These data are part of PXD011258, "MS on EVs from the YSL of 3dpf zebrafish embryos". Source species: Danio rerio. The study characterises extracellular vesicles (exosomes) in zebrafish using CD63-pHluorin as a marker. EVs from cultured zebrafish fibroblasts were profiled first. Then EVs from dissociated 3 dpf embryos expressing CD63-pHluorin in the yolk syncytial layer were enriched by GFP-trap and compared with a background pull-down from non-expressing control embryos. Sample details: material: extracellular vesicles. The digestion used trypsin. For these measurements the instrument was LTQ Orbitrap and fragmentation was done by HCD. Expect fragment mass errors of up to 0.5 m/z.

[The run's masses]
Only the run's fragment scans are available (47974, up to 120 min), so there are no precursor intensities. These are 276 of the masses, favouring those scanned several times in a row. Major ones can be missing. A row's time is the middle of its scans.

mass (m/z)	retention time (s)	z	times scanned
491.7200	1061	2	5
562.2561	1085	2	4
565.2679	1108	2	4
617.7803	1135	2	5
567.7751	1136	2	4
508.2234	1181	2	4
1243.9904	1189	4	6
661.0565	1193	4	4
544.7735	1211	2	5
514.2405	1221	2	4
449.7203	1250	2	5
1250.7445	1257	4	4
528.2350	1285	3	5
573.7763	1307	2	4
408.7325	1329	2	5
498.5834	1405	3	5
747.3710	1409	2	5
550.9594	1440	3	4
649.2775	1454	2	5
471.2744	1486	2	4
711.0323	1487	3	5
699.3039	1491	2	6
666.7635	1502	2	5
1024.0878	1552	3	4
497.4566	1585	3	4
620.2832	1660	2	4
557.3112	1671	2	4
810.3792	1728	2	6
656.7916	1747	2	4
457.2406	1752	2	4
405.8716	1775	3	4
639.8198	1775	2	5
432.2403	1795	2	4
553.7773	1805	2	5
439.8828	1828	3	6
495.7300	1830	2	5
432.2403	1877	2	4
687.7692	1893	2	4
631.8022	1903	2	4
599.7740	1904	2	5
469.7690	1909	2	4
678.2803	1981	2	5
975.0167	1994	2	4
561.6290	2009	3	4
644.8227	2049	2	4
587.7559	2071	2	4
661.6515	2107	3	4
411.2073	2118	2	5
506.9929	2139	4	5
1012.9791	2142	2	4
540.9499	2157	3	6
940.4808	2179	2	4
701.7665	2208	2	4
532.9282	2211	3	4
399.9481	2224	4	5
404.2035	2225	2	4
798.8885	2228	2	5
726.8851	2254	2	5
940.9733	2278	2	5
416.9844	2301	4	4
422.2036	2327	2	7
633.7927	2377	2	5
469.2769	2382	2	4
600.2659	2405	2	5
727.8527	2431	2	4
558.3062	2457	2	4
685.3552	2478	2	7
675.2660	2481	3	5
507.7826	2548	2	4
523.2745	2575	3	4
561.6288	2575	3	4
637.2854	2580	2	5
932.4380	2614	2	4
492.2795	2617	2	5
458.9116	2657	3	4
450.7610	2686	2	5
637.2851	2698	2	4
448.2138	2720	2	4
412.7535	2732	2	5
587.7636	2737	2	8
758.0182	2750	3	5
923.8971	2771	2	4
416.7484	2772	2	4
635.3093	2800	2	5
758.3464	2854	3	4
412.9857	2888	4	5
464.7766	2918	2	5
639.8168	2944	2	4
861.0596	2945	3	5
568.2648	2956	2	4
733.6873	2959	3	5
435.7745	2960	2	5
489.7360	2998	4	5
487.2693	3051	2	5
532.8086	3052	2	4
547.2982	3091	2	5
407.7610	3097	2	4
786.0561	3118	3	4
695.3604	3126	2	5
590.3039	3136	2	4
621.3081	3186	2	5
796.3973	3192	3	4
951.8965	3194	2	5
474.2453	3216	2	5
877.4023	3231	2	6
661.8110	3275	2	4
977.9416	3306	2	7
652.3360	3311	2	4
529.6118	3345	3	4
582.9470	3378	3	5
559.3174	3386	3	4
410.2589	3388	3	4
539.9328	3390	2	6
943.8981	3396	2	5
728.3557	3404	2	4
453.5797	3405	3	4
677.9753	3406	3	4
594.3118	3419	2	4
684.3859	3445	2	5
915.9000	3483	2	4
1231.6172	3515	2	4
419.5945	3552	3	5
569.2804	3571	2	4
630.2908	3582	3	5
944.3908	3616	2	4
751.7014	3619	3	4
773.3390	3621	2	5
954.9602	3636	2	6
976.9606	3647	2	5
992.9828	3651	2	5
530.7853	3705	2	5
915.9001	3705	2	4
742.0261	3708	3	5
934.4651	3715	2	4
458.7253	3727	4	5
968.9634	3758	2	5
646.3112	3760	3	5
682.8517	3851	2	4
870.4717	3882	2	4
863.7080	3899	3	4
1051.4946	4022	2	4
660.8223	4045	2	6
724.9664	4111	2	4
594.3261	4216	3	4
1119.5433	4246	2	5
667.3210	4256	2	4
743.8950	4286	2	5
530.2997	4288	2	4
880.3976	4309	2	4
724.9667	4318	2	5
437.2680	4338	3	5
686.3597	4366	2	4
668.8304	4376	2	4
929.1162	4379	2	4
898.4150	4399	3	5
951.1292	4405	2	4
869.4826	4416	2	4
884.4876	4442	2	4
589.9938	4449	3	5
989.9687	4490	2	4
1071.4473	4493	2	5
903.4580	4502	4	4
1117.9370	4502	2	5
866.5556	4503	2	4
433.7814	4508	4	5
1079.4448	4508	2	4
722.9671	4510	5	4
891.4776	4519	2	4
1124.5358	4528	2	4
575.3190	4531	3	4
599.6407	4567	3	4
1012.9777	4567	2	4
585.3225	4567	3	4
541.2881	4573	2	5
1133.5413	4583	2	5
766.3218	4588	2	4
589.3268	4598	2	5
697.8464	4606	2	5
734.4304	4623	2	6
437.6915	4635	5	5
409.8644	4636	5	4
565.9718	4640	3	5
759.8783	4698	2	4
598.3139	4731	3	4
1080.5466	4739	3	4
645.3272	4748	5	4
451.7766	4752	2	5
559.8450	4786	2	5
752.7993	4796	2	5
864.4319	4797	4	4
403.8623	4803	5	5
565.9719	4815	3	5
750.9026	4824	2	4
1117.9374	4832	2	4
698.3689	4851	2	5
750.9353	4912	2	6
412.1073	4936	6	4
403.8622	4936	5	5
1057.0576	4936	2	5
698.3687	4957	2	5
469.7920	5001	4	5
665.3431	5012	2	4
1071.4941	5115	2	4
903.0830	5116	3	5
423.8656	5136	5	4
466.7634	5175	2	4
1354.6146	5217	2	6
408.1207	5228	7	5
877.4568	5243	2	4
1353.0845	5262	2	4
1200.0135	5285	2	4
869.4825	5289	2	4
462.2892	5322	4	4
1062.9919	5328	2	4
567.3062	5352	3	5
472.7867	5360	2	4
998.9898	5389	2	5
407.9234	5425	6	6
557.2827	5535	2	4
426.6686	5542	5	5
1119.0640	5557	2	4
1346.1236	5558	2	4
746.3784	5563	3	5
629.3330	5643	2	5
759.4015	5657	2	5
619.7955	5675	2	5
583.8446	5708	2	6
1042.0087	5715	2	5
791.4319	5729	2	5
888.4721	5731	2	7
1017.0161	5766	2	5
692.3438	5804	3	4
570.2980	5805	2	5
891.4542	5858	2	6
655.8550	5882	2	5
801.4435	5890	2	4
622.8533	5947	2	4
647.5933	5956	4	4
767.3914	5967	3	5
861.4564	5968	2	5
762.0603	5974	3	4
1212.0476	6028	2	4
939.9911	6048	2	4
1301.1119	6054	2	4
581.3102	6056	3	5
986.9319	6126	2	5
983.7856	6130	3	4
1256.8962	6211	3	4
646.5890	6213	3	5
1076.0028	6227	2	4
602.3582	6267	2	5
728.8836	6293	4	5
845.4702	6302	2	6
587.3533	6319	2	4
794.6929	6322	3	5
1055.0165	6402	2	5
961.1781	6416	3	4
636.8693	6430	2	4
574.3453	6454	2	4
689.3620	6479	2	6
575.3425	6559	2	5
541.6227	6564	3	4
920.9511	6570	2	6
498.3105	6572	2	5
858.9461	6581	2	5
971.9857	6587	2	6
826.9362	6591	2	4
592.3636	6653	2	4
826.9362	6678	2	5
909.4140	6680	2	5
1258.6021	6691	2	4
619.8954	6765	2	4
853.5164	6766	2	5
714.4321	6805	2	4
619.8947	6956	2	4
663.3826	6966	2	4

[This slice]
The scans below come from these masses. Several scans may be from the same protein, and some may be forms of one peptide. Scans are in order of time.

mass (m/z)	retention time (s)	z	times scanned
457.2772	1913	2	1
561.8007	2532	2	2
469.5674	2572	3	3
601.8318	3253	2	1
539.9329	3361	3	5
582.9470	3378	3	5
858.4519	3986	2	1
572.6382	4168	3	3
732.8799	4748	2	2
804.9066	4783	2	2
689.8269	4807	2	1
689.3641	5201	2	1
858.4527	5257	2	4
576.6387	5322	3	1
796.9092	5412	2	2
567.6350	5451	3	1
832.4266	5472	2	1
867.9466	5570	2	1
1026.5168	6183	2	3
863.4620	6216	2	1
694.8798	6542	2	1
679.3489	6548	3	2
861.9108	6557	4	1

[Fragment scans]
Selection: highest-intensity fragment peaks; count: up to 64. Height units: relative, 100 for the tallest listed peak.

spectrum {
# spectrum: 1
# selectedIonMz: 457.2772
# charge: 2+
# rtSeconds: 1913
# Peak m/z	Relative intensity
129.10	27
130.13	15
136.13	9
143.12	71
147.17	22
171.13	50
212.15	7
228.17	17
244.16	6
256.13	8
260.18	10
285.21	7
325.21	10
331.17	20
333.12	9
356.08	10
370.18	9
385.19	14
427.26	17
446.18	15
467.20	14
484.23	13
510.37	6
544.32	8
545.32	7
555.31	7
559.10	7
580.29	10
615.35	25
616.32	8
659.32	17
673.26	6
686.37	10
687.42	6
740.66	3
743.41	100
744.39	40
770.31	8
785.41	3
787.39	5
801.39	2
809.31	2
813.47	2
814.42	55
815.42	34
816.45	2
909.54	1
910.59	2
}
Fragment annotation: y1 147.17; y2 260.18; y3 331.17; y5 544.32; y6 615.35; y7 686.37; y8 743.41; y9 814.42; b2 171.13; b3 228.17; b5 370.18; b6 484.23; y1-H2O 129.10; b6-NH3 467.20; a2 143.12; a7 555.31; y6 iso1 616.32; y8 iso1 744.39; y9 iso1 815.42
Candidates:
#1 VAGAANVAIK | 0.99
From: Vitellogenin 1 (vtg1, Q1LWN2)

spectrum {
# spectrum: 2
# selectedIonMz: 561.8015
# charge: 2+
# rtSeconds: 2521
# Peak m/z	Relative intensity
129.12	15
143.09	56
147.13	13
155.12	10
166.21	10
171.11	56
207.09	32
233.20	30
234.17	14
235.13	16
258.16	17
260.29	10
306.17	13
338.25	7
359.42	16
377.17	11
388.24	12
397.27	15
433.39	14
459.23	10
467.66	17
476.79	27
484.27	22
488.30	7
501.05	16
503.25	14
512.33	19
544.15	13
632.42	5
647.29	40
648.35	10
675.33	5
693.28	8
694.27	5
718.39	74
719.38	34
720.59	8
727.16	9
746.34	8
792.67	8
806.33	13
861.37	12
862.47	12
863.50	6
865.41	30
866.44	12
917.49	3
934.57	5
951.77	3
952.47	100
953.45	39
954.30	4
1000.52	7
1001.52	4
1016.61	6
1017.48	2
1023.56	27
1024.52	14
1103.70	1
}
Fragment annotation: y1 147.13; y2 260.29; y3 397.27; y4 484.27; y5 647.29; y6 718.39; y7 865.41; y7^2 433.39; y8 952.47; y8^2 476.79; y9 1023.56; y9^2 512.33; b2 171.11; b3 258.16; y1-H2O 129.12; y8-H2O 934.57; y9-H2O^2 503.25; a2 143.09; a4 377.17; y5 iso1 648.35; y6 iso1 719.38; y7 iso1 866.44; y8 iso1 953.45; y9 iso1 1024.52
Candidates:
#1 VASFAYSHIK | 0.99
From: Vitellogenin 1 (vtg1, Q1LWN2)

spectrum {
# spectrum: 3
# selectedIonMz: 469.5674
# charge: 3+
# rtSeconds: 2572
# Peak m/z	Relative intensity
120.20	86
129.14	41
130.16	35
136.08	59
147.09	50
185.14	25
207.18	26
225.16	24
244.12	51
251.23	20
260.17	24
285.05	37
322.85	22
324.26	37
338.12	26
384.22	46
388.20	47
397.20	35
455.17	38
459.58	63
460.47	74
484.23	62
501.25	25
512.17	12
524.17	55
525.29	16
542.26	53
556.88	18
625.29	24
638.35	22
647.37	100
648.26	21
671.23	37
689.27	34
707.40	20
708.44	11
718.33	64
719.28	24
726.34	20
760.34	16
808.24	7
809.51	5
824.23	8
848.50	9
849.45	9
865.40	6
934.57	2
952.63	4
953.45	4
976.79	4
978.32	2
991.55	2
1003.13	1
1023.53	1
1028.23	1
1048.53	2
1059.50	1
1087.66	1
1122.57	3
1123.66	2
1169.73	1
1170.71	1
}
Compared with scan 2, the neutral mass is about 284.09 Da heavier. Shared peaks include scan 2's y3, y4, y5, y6, y7, y8, y9 and y9^2. Moved by the same mass: that scan's b2 to 455.17 (b4 here), b3 to 542.26 (b5 here).
Fragment annotation: y1 147.09; y2 260.17; y3 397.20; y4 484.23; y5 647.37; y5^2 324.26; y6 718.33; y7 865.40; y8 952.63; y9 1023.53; y9^2 512.17; y10 1122.57; b2 285.05; b3 384.22; b4 455.17; b5 542.26; b6 689.27; b7 760.34; y1-H2O 129.14; b5-H2O 524.17; b6-H2O 671.23; Imm-Y 136.08; b5-H2O iso1 525.29; y5 iso1 648.26; y6 iso1 719.28; y10 iso1 1123.66
Candidates:
#1 M(+15.99)HVASFAYSHIK | 0.80
#2 MH(+15.99)VASFAYSHIK | 0.15
From: Vitellogenin 1 (vtg1, Q1LWN2)

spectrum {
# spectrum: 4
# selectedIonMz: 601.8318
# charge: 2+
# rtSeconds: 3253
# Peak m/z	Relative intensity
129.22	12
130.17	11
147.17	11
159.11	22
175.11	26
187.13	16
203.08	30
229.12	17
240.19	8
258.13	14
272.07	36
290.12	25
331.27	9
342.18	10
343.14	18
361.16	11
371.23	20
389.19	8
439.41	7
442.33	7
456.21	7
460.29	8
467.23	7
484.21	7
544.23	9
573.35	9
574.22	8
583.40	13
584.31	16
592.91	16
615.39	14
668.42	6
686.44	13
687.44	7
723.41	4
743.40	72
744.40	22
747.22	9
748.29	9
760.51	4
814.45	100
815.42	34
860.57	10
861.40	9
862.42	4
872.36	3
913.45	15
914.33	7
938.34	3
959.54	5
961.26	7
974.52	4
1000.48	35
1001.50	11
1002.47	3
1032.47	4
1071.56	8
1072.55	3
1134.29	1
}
Compared with scan 1, the neutral mass is about 289.11 Da heavier. Recurring here: that scan's y1, y3, y5, y6, y7, y8 and y9. Moved by the same mass: that scan's b2 to 460.29 (b5 here).
Fragment annotation: y1 147.17; y3 331.27; y5 544.23; y6 615.39; y7 686.44; y8 743.40; y9 814.45; y10 913.45; y11 1000.48; y12 1071.56; b2 203.08; b3 290.12; b4 389.19; b5 460.29; b10 872.36; y7-H2O 668.42; b3-H2O 272.07; b4-H2O 371.23; b5-H2O 442.33; a2 175.11; a4 361.16; precursor-H2O^2 592.91; y7 iso1 687.44; y8 iso1 744.40; y9 iso1 815.42; y10 iso1 914.33; y11 iso1 1001.50; y12 iso1 1072.55
Candidates:
#1 MASVAGAANVAIK | 0.99
From: Vitellogenin 1 (vtg1, Q1LWN2)

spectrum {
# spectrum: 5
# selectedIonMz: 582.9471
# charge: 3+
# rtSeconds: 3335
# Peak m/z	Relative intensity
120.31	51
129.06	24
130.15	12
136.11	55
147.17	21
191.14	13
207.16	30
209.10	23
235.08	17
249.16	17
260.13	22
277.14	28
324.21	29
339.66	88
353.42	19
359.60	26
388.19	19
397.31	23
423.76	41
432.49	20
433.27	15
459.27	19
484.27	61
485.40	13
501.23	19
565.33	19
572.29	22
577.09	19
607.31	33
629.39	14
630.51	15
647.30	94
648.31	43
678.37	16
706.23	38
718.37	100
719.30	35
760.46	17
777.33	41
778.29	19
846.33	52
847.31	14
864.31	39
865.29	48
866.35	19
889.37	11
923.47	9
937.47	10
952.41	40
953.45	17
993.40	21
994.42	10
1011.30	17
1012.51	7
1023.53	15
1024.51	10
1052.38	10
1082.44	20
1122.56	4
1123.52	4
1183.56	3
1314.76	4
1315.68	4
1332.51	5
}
Against scan 2, this peptide measures about 624.23 Da heavier. Recurring here: that scan's y2, y3, y4, y5, y6, y7, y8 and y9.
Fragment annotation: y1 147.17; y2 260.13; y3 397.31; y4 484.27; y5 647.30; y6 718.37; y6^2 359.60; y7 865.29; y8 952.41; y9 1023.53; y10 1122.56; y11^2 630.51; y1-H2O 129.06; y5-H2O 629.39; b2-H2O 209.10; b6-H2O 706.23; b7-H2O 777.33; b8-H2O 864.31; b10-H2O 1082.44; b12-H2O 1332.51; precursor-H2O^3 577.09; Imm-Y 136.11; y4 iso1 485.40; y5 iso1 648.31; y6 iso1 719.30; b7-H2O iso1 778.29; y7 iso1 866.35; y8 iso1 953.45; y9 iso1 1024.51; y10 iso1 1123.52
Candidates:
#1 EPNM(+15.99)HVASFAYSHIK | 0.95
From: Vitellogenin 1 (vtg1, Q1LWN2)

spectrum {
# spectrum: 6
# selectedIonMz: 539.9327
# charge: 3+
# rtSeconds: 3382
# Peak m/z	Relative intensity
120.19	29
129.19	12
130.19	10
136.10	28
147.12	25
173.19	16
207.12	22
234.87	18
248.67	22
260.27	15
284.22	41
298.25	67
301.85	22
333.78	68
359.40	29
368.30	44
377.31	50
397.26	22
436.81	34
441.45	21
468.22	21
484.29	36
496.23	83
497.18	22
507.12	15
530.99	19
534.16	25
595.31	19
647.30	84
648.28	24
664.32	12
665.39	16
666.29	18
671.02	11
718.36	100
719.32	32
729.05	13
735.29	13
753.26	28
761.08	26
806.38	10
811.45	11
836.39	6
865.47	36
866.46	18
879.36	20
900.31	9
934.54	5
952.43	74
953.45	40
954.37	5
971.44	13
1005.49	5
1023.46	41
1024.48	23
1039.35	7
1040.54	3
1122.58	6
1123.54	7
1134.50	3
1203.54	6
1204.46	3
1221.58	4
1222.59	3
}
Compared with scan 5, this peptide measures about 129.04 Da lighter. The peaks in common include scan 5's y3, y4, y5, y6, y7, y8, y9 and y10.
Fragment annotation: y1 147.12; y2 260.27; y3 397.26; y4 484.29; y5 647.30; y6 718.36; y7 865.47; y8 952.43; y9 1023.46; y10 1122.58; y13^2 761.08; b4 496.23; b4^2 248.67; b5 595.31; b5^2 298.25; b6 666.29; b6^2 333.78; b7 753.26; b7^2 377.31; b8 900.31; b9 971.44; b10 1134.50; b11 1221.58; y1-H2O 129.19; y8-H2O 934.54; y9-H2O 1005.49; b7-H2O 735.29; b7-H2O^2 368.30; b11-H2O 1203.54; b12-H2O^2 671.02; precursor-H2O^3 534.16; Imm-F 120.19; Imm-Y 136.10; b4 iso1 497.18; y6 iso1 719.32; y7 iso1 866.46; y8 iso1 953.45; y9 iso1 1024.48; b11 iso1 1222.59
Candidates:
#1 PNM(+15.99)HVASFAYSHIK | 0.95
From: Vitellogenin 1 (vtg1, Q1LWN2)

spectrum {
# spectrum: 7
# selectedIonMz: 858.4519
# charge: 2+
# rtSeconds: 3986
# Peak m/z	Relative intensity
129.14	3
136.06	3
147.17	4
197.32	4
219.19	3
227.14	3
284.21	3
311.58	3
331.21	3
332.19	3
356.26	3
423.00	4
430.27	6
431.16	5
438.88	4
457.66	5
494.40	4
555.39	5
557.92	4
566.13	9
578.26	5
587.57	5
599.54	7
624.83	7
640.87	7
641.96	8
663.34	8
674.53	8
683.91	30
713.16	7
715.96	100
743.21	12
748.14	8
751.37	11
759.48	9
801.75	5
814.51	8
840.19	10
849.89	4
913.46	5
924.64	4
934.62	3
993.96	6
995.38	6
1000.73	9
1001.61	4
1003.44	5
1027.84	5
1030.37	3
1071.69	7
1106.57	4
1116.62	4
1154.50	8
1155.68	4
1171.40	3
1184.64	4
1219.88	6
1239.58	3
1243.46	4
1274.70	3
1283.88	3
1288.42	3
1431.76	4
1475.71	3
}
Relative to scan 4, this peptide measures about 513.24 Da heavier. Recurring here: scan 4's y1, y3, y8, y9, y10, y11 and y12.
Fragment annotation: y1 147.17; y3 331.21; y4 430.27; y8 743.21; y9 814.51; y10 913.46; y11 1000.73; y12 1071.69; y15^2 715.96; y16^2 751.37; b11 1030.37; y1-H2O 129.14; b2-H2O 197.32; b13-H2O 1154.50; y11 iso1 1001.61; b13-H2O iso1 1155.68
Candidates:
#1 ITAPDM(+15.99)ASVAGAANVAIK | 0.65
#2 ITAPDMSSVAGAANVAIK | 0.10
#3 something unlisted | 0.25
From: Vitellogenin 1 (vtg1, Q1LWN2), if the peptide is right

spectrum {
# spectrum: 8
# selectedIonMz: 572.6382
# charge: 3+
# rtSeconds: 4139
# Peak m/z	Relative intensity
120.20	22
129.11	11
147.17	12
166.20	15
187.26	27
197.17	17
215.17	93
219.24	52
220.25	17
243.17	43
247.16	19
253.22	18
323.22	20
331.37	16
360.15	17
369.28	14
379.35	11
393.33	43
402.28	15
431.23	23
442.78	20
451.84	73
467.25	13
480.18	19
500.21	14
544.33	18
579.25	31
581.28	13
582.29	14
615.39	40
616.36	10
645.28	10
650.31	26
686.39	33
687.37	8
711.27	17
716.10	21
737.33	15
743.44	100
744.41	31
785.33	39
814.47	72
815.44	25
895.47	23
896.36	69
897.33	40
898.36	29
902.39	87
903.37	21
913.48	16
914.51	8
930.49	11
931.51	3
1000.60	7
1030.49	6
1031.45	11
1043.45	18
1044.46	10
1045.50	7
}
Compared with scan 4, the neutral mass is about 513.24 Da heavier. The peaks in common include scan 4's y3, y5, y6, y7, y8, y9, y10 and y11. Moved by the same mass: scan 4's b4 to 902.39 (b9 here).
Fragment annotation: y1 147.17; y3 331.37; y3^2 166.20; y5 544.33; y6 615.39; y7 686.39; y8 743.44; y9 814.47; y10 913.48; y11 1000.60; y15^2 716.10; b2 215.17; b6 645.28; b8^2 402.28; b9 902.39; b9^2 451.84; b11 1030.49; y1-H2O 129.11; y2-NH3 243.17; b2-H2O 197.17; b5-H2O 480.18; b9-H2O^2 442.78; b17^2 or b8-H2O 785.33; y6 iso1 616.36; y7 iso1 687.37; y8 iso1 744.41; y9 iso1 815.44; b9 iso1 903.37; y10 iso1 914.51
Candidates:
#1 ITAPDM(+15.99)ASVAGAANVAIK | 0.50
#2 ITAPDMSSVAGAANVAIK | 0.20
#3 something unlisted | 0.30
From: Vitellogenin 1 (vtg1, Q1LWN2), if the peptide is right

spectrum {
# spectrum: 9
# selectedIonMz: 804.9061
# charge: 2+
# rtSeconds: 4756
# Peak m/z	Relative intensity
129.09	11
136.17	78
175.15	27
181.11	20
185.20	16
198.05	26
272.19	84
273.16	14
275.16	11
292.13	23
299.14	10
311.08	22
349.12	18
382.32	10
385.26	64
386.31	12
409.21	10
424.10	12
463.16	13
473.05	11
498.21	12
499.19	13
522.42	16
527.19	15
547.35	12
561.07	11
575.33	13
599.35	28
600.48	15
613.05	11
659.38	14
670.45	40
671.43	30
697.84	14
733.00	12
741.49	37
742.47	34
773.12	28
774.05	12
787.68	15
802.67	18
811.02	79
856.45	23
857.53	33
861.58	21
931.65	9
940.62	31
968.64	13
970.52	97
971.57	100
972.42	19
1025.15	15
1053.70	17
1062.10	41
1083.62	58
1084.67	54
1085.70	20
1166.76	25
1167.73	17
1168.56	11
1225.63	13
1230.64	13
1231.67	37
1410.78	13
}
Fragment annotation: y1 175.15; y2 272.19; y3 385.26; y5 599.35; y6 670.45; y7 741.49; y8 856.45; y9 970.52; y10 1083.62; y11 1230.64; y13^2 733.00; b3-H2O 198.05; a5 or y4 498.21; Imm-Y 136.17; y3 iso1 386.31
Candidates:
#1 GSAYM(+15.99)INDAATILPR | 0.99
From: Vitellogenin 1 (vtg1, Q1LWN2)

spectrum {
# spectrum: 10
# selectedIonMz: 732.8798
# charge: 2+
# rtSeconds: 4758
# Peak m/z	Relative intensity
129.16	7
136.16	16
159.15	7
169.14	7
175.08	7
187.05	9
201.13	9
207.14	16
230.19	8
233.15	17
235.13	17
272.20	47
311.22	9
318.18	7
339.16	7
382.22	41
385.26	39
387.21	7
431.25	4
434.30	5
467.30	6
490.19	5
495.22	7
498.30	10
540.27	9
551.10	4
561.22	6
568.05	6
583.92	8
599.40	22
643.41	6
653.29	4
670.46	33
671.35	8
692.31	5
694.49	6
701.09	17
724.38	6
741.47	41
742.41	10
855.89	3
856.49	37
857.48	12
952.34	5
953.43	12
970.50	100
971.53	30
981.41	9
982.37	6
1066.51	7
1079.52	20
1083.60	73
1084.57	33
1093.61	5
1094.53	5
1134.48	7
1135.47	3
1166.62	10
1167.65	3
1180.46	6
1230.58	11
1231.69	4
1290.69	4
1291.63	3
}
Against scan 9, the neutral mass is about 144.05 Da lighter. Recurring here: that scan's y3, y5, y6, y7, y8, y9, y10 and y11.
Fragment annotation: y1 175.08; y2 272.20; y3 385.26; y4 498.30; y5 599.40; y6 670.46; y7 741.47; y8 856.49; y9 970.50; y10 1083.60; y11 1230.58; b2 235.13; b3 382.22; b4 495.22; b12 1290.69; y9-NH3 953.43; y10-NH3 1066.51; a2 207.14; a4 467.30; Imm-Y 136.16; y6 iso1 671.35; y7 iso1 742.41; y8 iso1 857.48; y9 iso1 971.53; y10 iso1 1084.57; y11 iso1 1231.69; b12 iso1 1291.63
Candidates:
#1 AYM(+15.99)INDAATILPR | 0.99
From: Vitellogenin 1 (vtg1, Q1LWN2)

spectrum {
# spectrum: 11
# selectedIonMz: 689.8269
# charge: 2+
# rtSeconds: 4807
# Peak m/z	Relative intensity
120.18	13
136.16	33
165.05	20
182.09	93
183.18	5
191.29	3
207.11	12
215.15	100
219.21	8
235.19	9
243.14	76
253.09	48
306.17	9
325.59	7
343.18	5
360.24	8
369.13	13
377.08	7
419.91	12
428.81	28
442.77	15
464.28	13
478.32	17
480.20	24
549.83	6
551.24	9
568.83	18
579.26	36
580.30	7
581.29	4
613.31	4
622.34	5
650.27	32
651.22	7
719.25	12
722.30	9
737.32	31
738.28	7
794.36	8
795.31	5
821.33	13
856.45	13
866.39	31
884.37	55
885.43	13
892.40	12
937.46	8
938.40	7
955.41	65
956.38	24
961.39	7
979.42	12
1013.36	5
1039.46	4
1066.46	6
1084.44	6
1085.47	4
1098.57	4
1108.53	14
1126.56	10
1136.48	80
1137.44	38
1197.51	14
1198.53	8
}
Fragment annotation: y1 182.09; y2 253.09; y7 794.36; y9 1039.46; y10 1136.48; y10^2 568.83; b2 243.14; b6 722.30; b7 821.33; b8 892.40; b9 979.42; b10 1126.56; b11 1197.51; y1-NH3 165.05; b9-H2O 961.39; b10-H2O 1108.53; a2 215.15; a10 1098.57; Imm-F 120.18; Imm-Y 136.16; y7 iso1 795.31; y10 iso1 1137.44; b11 iso1 1198.53
Candidates:
#1 IEPNMHVASFAY | 0.99
From: Vitellogenin 1 (vtg1, Q1LWN2)

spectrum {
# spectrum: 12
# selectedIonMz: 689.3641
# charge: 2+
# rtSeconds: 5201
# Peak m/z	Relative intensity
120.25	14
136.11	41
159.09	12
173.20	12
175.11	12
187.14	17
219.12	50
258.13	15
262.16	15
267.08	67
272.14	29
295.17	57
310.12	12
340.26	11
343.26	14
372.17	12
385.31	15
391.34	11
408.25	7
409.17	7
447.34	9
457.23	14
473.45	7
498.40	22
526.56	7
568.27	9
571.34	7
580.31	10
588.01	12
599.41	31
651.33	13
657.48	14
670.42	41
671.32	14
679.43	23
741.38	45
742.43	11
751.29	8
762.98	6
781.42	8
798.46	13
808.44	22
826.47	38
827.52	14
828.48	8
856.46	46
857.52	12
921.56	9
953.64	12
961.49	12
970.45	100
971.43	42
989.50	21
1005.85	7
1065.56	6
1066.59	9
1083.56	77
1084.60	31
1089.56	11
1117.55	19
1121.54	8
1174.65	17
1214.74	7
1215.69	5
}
Relative to scan 10, this peptide measures about 87.03 Da lighter. The peaks in common include scan 10's y3, y4, y5, y6, y7, y8, y9 and y10. Shifted by that mass: that scan's b3 to 295.17 (b2 here), b4 to 408.25 (b3 here).
Fragment annotation: y1 175.11; y2 272.14; y3 385.31; y4 498.40; y5 599.41; y6 670.42; y7 741.38; y8 856.46; y9 970.45; y10 1083.56; y11 1214.74; b2 295.17; b3 408.25; y10-H2O 1065.56; y10-NH3 1066.59; b10-NH3 1089.56; a2 267.08; a7 751.29; y6 iso1 671.32; y7 iso1 742.43; y8 iso1 857.52; y9 iso1 971.43; y10 iso1 1084.60; y11 iso1 1215.69
Candidates:
#1 YMINDAATILPR | 0.99
From: Vitellogenin 1 (vtg1, Q1LWN2)

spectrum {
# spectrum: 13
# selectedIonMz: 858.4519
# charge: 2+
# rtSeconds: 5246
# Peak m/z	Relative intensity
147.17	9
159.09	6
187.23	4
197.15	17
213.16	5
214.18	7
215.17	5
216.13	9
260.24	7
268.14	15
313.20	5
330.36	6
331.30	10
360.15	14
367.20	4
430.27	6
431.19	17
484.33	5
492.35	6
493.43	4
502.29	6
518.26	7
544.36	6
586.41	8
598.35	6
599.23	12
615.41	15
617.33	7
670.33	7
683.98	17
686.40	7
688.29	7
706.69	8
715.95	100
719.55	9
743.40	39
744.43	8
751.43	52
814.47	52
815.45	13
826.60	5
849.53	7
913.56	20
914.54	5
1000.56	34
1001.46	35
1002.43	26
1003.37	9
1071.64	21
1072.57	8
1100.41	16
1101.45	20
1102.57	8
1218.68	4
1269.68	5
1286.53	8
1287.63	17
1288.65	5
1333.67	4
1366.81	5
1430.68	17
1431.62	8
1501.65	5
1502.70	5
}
Fragment annotation: nothing assigned
Candidates: none found

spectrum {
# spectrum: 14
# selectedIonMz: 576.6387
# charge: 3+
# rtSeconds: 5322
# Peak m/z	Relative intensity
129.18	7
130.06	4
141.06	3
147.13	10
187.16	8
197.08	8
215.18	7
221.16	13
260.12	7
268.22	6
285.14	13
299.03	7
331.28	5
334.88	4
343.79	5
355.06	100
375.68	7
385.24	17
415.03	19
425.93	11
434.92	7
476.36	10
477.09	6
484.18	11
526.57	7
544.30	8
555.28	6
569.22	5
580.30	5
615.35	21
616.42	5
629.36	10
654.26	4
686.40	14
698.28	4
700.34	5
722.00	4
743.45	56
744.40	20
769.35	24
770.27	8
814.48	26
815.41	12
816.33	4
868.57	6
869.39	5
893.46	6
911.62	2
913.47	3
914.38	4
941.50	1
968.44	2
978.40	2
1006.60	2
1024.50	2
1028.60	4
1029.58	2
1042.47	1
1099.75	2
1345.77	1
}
Relative to scan 4, this peptide measures about 525.25 Da heavier. The peaks in common include that scan's y1, y3, y5, y6, y7, y8, y9 and y10. Shifted by that mass: that scan's b4 to 914.38 (b9 here).
Fragment annotation: y1 147.13; y2 260.12; y3 331.28; y5 544.30; y6 615.35; y7 686.40; y7^2 343.79; y8 743.45; y9 814.48; y10 913.47; y11 1028.60; y12 1099.75; y14 1345.77; y15^2 722.00; b2 215.18; b6 629.36; b7 700.34; b9 914.38; b11 1042.47; y1-H2O 129.18; b2-H2O 197.08; b3-H2O 268.22; b10-H2O^2 484.18; b11-H2O 1024.50; a2 187.16; y6 iso1 616.42; y8 iso1 744.40; y11 iso1 1029.58
Candidates:
#1 ITAPDMAS(+27.99)VAGAANVAIK | 0.85
#2 something unlisted | 0.15
From: Vitellogenin 1 (vtg1, Q1LWN2)

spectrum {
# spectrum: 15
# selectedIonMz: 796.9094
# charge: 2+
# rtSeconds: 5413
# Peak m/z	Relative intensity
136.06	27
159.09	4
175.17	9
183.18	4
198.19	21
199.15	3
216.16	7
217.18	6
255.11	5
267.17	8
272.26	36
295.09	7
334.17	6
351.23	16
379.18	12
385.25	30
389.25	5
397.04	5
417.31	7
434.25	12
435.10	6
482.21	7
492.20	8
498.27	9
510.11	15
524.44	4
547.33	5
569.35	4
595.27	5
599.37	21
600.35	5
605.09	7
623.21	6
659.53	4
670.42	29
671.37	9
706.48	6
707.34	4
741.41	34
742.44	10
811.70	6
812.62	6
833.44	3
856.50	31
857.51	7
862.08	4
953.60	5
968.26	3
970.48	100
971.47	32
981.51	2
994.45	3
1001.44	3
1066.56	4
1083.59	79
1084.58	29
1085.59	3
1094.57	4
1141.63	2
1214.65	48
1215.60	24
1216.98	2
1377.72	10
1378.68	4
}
Against scan 9, the neutral mass is about 15.99 Da lighter. Shared peaks include that scan's y2, y3, y5, y6, y7, y8, y9 and y10. Moved by the same mass: that scan's y11 to 1214.65.
Fragment annotation: y1 175.17; y2 272.26; y3 385.25; y4 498.27; y5 599.37; y6 670.42; y7 741.41; y8 856.50; y9 970.48; y10 1083.59; y11 1214.65; y12 1377.72; b3 216.16; b4 379.18; b5 510.11; b6 623.21; b10 994.45; y2-NH3 255.11; y9-NH3 953.60; y10-NH3 1066.56; b3-H2O 198.19; b5-H2O 492.20; a4 351.23; a5 482.21; a6 595.27; Imm-Y 136.06; y5 iso1 600.35; y6 iso1 671.37; y7 iso1 742.44; y8 iso1 857.51; y9 iso1 971.47; y10 iso1 1084.58; y11 iso1 1215.60; y12 iso1 1378.68
Candidates:
#1 GSAYMINDAATILPR | 0.99
From: Vitellogenin 1 (vtg1, Q1LWN2)

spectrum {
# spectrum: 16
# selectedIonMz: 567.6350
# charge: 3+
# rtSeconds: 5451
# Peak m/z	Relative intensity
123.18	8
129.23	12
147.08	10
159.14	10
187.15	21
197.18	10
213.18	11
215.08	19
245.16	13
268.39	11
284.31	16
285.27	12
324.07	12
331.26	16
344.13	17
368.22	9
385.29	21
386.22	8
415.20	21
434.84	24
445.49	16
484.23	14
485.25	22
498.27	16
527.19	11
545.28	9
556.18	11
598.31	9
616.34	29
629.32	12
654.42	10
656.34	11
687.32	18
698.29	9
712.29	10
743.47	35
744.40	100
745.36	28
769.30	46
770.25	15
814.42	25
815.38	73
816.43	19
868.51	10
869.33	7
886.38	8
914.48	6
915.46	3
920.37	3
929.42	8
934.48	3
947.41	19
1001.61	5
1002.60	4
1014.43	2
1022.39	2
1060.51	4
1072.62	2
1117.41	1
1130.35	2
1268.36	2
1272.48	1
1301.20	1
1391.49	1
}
Relative to scan 14, the neutral mass is about 27.01 Da lighter. Shared peaks include that scan's b2, b6, y1, y3 and y7^2. Shifted by that mass: scan 14's y11 to 1001.61, y12 to 1072.62.
Fragment annotation: y1 147.08; y3 331.26; y5 545.28; y6 616.34; y7 687.32; y7^2 344.13; y8 744.40; y9 815.38; y10 914.48; y11 1001.61; y12 1072.62; y16^2 743.47; b2 215.08; b5 498.27; b6 629.32; b9 886.38; b11 1014.43; y5-H2O 527.19; y6-H2O 598.31; b2-H2O 197.18; b8-H2O 769.30; b9-H2O^2 434.84; b16-H2O^2 712.29; a2 187.15; a10 929.42; y8 iso1 745.36; b8-H2O iso1 770.25; y9 iso1 816.43; y10 iso1 915.46; y11 iso1 1002.60
Candidates:
#1 ITAPDMASVAGAAN(+0.98)VAIK | 0.98
From: Vitellogenin 1 (vtg1, Q1LWN2)

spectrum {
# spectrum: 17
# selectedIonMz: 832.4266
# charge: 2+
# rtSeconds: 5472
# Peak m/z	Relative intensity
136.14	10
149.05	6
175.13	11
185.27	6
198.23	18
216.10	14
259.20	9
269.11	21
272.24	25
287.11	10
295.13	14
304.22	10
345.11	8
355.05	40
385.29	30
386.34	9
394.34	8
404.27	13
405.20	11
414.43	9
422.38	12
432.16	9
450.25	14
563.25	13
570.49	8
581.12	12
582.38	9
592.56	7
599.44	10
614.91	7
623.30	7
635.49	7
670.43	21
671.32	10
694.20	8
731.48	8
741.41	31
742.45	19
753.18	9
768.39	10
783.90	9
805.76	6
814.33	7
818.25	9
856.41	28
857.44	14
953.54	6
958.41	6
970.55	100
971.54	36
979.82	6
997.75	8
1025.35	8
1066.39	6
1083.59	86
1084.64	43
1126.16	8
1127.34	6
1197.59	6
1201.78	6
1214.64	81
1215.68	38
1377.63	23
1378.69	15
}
Compared with scan 15, this peptide measures about 71.03 Da heavier. Recurring here: that scan's y5, y6, y7, y8, y9, y10, y11 and y12. Shifted by that mass: scan 15's b3 to 287.11 (b4 here), b4 to 450.25 (b5 here), b5 to 581.12 (b6 here), b6 to 694.20 (b7 here).
Fragment annotation: y1 175.13; y2 272.24; y3 385.29; y5 599.44; y6 670.43; y7 741.41; y8 856.41; y9 970.55; y10 1083.59; y11 1214.64; y12 1377.63; y14^2 768.39; b3 216.10; b4 287.11; b5 450.25; b6 581.12; b7 694.20; y5-NH3 582.38; y9-NH3 953.54; y11-NH3 1197.59; b3-H2O 198.23; b4-H2O 269.11; b5-H2O 432.16; b6-H2O 563.25; a4 259.20; Imm-Y 136.14; y3 iso1 386.34; y6 iso1 671.32; y7 iso1 742.45; y8 iso1 857.44; y9 iso1 971.54; y10 iso1 1084.64; y11 iso1 1215.68; y12 iso1 1378.69
Candidates:
#1 AGSAYMINDAATILPR | 0.99
From: Vitellogenin 1 (vtg1, Q1LWN2)

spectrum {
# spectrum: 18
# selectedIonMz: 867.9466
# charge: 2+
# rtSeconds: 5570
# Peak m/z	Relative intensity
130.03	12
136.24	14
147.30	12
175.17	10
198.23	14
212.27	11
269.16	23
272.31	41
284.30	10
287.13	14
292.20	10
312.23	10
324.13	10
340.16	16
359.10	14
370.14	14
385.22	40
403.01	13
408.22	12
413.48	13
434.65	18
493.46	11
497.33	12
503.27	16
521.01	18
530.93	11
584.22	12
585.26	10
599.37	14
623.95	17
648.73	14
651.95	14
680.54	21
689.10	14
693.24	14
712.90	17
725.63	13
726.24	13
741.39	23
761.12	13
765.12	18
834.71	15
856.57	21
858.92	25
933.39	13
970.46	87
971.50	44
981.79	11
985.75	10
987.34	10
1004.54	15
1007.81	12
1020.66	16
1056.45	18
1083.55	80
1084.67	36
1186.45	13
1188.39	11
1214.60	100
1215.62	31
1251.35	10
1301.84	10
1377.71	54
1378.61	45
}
Against scan 17, the neutral mass is about 71.04 Da heavier. Shared peaks include scan 17's y3, y5, y7, y8, y9, y10, y11 and y12. Moved by the same mass: scan 17's b3 to 287.13 (b4 here).
Fragment annotation: y1 175.17; y2 272.31; y3 385.22; y5 599.37; y7 741.39; y8 856.57; y9 970.46; y10 1083.55; y11 1214.60; y12 1377.71; b4 287.13; b4-H2O 269.16; b5-H2O 340.16; b6-H2O 503.27; precursor-H2O^2 858.92; y9 iso1 971.50; y10 iso1 1084.67; y11 iso1 1215.62; y12 iso1 1378.61
Candidates:
#1 AAGSAYMINDAATILPR | 0.99
From: Vitellogenin 1 (vtg1, Q1LWN2)

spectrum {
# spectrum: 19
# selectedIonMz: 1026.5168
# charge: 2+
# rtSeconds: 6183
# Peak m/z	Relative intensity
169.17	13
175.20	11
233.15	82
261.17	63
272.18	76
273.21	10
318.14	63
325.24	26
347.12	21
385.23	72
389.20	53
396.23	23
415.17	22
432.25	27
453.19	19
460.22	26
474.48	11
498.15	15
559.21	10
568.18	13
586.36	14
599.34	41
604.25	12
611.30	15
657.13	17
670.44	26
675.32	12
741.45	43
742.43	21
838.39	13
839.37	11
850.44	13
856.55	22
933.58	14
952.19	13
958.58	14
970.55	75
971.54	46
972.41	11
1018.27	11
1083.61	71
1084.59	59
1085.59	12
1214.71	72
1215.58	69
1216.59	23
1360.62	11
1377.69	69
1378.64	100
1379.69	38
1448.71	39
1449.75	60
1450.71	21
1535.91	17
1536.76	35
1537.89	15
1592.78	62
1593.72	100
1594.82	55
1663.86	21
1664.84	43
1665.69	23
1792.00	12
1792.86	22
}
Against scan 9, this peptide measures about 443.22 Da heavier. Recurring here: that scan's y2, y3, y5, y6, y7, y8, y9 and y10.
Fragment annotation: y1 175.20; y2 272.18; y3 385.23; y5 599.34; y6 670.44; y7 741.45; y8 856.55; y9 970.55; y10 1083.61; y11 1214.71; y12 1377.69; y13 1448.71; y14 1535.91; y15 1592.78; y16 1663.86; y18 1792.00; b2 261.17; b3 318.14; b4 389.20; b5 460.22; b7 604.25; b8 675.32; b9 838.39; y12-NH3 1360.62; b7-H2O 586.36; b16-H2O 1536.76; a2 233.15; a5 432.25; precursor-NH3^2 1018.27; y7 iso1 742.43; y9 iso1 971.54; y10 iso1 1084.59; y11 iso1 1215.58; b16-H2O iso1 1537.89
Candidates:
#1 M(+15.99)IGAAGSAYMINDAATILPR | 0.99
From: Vitellogenin 1 (vtg1, Q1LWN2)

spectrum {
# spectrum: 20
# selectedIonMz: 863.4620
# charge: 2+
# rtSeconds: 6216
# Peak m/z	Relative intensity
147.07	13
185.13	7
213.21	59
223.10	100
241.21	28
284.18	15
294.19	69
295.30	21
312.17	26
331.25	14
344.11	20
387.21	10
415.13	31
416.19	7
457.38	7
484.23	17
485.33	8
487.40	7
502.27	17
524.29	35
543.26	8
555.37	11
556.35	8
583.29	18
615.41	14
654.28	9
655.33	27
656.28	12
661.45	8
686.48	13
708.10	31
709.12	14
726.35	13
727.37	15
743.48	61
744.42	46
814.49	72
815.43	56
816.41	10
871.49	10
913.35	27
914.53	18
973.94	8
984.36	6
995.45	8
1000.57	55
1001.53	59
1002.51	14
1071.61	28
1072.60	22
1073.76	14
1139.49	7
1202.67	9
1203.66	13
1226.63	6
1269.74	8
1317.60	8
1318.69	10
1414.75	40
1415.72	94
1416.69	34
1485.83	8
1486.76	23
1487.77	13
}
Compared with scan 14, this peptide measures about 1.98 Da lighter. Shared peaks include scan 14's y1, y3, y6, y7, y8 and y9.
Fragment annotation: y1 147.07; y3 331.25; y6 615.41; y7 686.48; y8 743.48; y9 814.49; y10^2 457.38; y11 1000.57; y12 1071.61; y13 1202.67; y14 1317.60; y15 1414.75; y15^2 708.10; y16 1485.83; b2 241.21; b3 312.17; b5 524.29; b6 655.33; b7 726.35; b2-H2O 223.10; b3-H2O 294.19; a2 213.21; a3 284.18; b6 iso1 656.28; y12 iso1 1072.60
Candidates:
#1 (+26.02)-ITAPDMASVAGAANVAIK | 0.85
#2 something unlisted | 0.15
From: Vitellogenin 1 (vtg1, Q1LWN2)

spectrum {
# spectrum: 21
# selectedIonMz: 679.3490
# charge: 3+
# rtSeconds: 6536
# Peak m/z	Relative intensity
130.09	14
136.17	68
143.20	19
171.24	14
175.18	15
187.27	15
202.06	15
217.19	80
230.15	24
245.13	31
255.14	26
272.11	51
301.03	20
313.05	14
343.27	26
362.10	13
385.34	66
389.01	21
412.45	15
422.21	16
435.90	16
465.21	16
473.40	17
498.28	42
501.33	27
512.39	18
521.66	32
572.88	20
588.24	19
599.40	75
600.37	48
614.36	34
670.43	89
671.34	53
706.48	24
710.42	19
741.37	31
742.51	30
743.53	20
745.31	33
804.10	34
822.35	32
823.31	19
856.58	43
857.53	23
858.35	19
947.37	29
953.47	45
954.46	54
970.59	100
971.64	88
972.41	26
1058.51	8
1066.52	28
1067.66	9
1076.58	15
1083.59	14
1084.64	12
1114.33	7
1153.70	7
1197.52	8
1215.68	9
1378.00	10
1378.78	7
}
Relative to scan 19, the neutral mass is about 15.99 Da lighter. Shared peaks include scan 19's y2, y3, y5, y6, y7, y8, y9 and y10. Shifted by that mass: that scan's b2 to 245.13, b7 to 588.24, b9 to 822.35.
Fragment annotation: y1 175.18; y2 272.11; y3 385.34; y4 498.28; y5 599.40; y6 670.43; y7 741.37; y8 856.58; y9 970.59; y10 1083.59; b2 245.13; b4^2 187.27; b6 501.33; b7 588.24; b9 822.35; b11 1066.52; y2-NH3 255.14; y11-NH3 1197.52; b15-H2O^2 710.42; a2 217.19; b10 or y19^2 953.47; Imm-Y 136.17; b9 iso1 823.31; y8 iso1 857.53; b11 iso1 1067.66; y10 iso1 1084.64
Candidates:
#1 MIGAAGSAYMINDAATILPR | 0.99
From: Vitellogenin 1 (vtg1, Q1LWN2)

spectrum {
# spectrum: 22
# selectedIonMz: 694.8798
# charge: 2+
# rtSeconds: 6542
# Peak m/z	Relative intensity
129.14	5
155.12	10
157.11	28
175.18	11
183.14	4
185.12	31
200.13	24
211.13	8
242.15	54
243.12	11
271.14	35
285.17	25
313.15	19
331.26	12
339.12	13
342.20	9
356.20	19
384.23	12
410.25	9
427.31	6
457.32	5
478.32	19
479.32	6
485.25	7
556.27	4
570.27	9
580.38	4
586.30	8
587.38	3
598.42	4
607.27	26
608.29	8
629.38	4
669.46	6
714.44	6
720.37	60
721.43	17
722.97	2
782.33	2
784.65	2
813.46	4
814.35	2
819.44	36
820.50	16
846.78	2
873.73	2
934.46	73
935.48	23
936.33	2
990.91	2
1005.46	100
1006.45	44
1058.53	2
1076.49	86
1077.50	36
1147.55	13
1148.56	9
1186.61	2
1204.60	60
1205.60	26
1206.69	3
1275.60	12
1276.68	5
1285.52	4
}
Fragment annotation: y1 175.18; y3 331.26; y4 478.32; y5 607.27; y6 720.37; y7 819.44; y7^2 410.25; y8 934.46; y9 1005.46; y10 1076.49; y11 1147.55; y12 1204.60; y13 1275.60; b2 185.12; b3 242.15; b4 313.15; b5 384.23; b7 570.27; b8 669.46; b9 782.33; y13-H2O^2 629.38; a4 285.17; a5 356.20; a6 427.31; a2 or y1-H2O 157.11; y4 iso1 479.32; y5 iso1 608.29; y6 iso1 721.43; y7 iso1 820.50; y8 iso1 935.48; y9 iso1 1006.45; y10 iso1 1077.50; y11 iso1 1148.56; y12 iso1 1205.60; y13 iso1 1276.68
Candidates:
#1 LAGAAADVIEFGVR | 0.99
From: Vitellogenin 1 (vtg1, Q1LWN2)

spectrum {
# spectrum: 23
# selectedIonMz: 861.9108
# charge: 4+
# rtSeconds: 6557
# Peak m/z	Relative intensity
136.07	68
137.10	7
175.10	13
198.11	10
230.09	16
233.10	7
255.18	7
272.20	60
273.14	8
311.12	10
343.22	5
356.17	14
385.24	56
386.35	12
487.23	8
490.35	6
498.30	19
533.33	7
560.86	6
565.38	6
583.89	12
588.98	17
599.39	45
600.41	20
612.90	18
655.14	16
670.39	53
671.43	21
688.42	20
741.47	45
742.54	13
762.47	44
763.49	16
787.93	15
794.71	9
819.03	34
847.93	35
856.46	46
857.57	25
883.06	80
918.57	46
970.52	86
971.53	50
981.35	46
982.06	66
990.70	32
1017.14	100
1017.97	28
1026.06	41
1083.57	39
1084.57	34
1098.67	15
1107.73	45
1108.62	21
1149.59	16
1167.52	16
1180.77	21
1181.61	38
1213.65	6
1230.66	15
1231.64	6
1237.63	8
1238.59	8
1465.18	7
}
Relative to scan 19, the neutral mass is about 1392.60 Da heavier. Recurring here: scan 19's y2, y3, y5, y6, y7, y8, y9 and y10.
Fragment annotation: y1 175.10; y2 272.20; y3 385.24; y4 498.30; y5 599.39; y6 670.39; y7 741.47; y8 856.46; y9 970.52; y10 1083.57; y11 1230.66; b18^2 990.70; b21^2 1181.61; y2-NH3 255.18; y11-NH3 1213.65; b18-H2O^2 982.06; b27-H2O^2 1465.18; a5 565.38; Imm-Y 136.07; y3 iso1 386.35; y5 iso1 600.41; y6 iso1 671.43; y7 iso1 742.54; y8 iso1 857.57; y9 iso1 971.53; y11 iso1 1231.64
Candidates:
#1 AFQMDYYYTPLMIGAAGSAYM(+15.99)INDAATILPR | 0.55
#2 AFQM(+15.99)DYYYTPLMIGAAGSAYMINDAATILPR | 0.30
#3 AFQMDYYYTPLM(+15.99)IGAAGSAYMINDAATILPR | 0.05
From: Vitellogenin 1 (vtg1, Q1LWN2)

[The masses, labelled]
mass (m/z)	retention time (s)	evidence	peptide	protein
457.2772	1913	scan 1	VAGAANVAIK	vtg1
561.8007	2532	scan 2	VASFAYSHIK	vtg1
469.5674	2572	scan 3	M(+15.99)HVASFAYSHIK (site uncertain)	vtg1
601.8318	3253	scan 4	MASVAGAANVAIK	vtg1
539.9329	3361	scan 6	PNM(+15.99)HVASFAYSHIK	vtg1
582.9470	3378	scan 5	EPNM(+15.99)HVASFAYSHIK	vtg1
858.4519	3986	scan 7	ITAPDM(+15.99)ASVAGAANVAIK (uncertain)	vtg1, if the peptide is right
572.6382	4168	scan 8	ITAPDM(+15.99)ASVAGAANVAIK (uncertain)	vtg1, if the peptide is right
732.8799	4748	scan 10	AYM(+15.99)INDAATILPR	vtg1
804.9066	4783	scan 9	GSAYM(+15.99)INDAATILPR	vtg1
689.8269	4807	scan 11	IEPNMHVASFAY	vtg1
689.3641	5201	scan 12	YMINDAATILPR	vtg1
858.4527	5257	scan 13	no label	-
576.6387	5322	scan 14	ITAPDMAS(+27.99)VAGAANVAIK	vtg1
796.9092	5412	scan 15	GSAYMINDAATILPR	vtg1
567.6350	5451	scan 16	ITAPDMASVAGAAN(+0.98)VAIK	vtg1
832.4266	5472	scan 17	AGSAYMINDAATILPR	vtg1
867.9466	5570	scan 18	AAGSAYMINDAATILPR	vtg1
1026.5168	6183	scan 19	M(+15.99)IGAAGSAYMINDAATILPR	vtg1
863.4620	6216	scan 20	(+26.02)-ITAPDMASVAGAANVAIK	vtg1
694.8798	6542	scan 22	LAGAAADVIEFGVR	vtg1
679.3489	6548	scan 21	MIGAAGSAYMINDAATILPR	vtg1
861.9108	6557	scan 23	AFQMDYYYTPLMIGAAGSAYM(+15.99)INDAATILPR (site uncertain)	vtg1

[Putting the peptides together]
- Scans 1, 2, 3, 4, 5, 6, 9, 10, 11, 12, 14, 15, 16, 17, 18, 19, 20, 21, 22 and 23: 16 peptides of Vitellogenin 1 (vtg1, Q1LWN2). These scans cover residues 577-592, 597-614, 630-660 and 670-683 of its 1362 residues. Scans 7 and 8 may belong here too.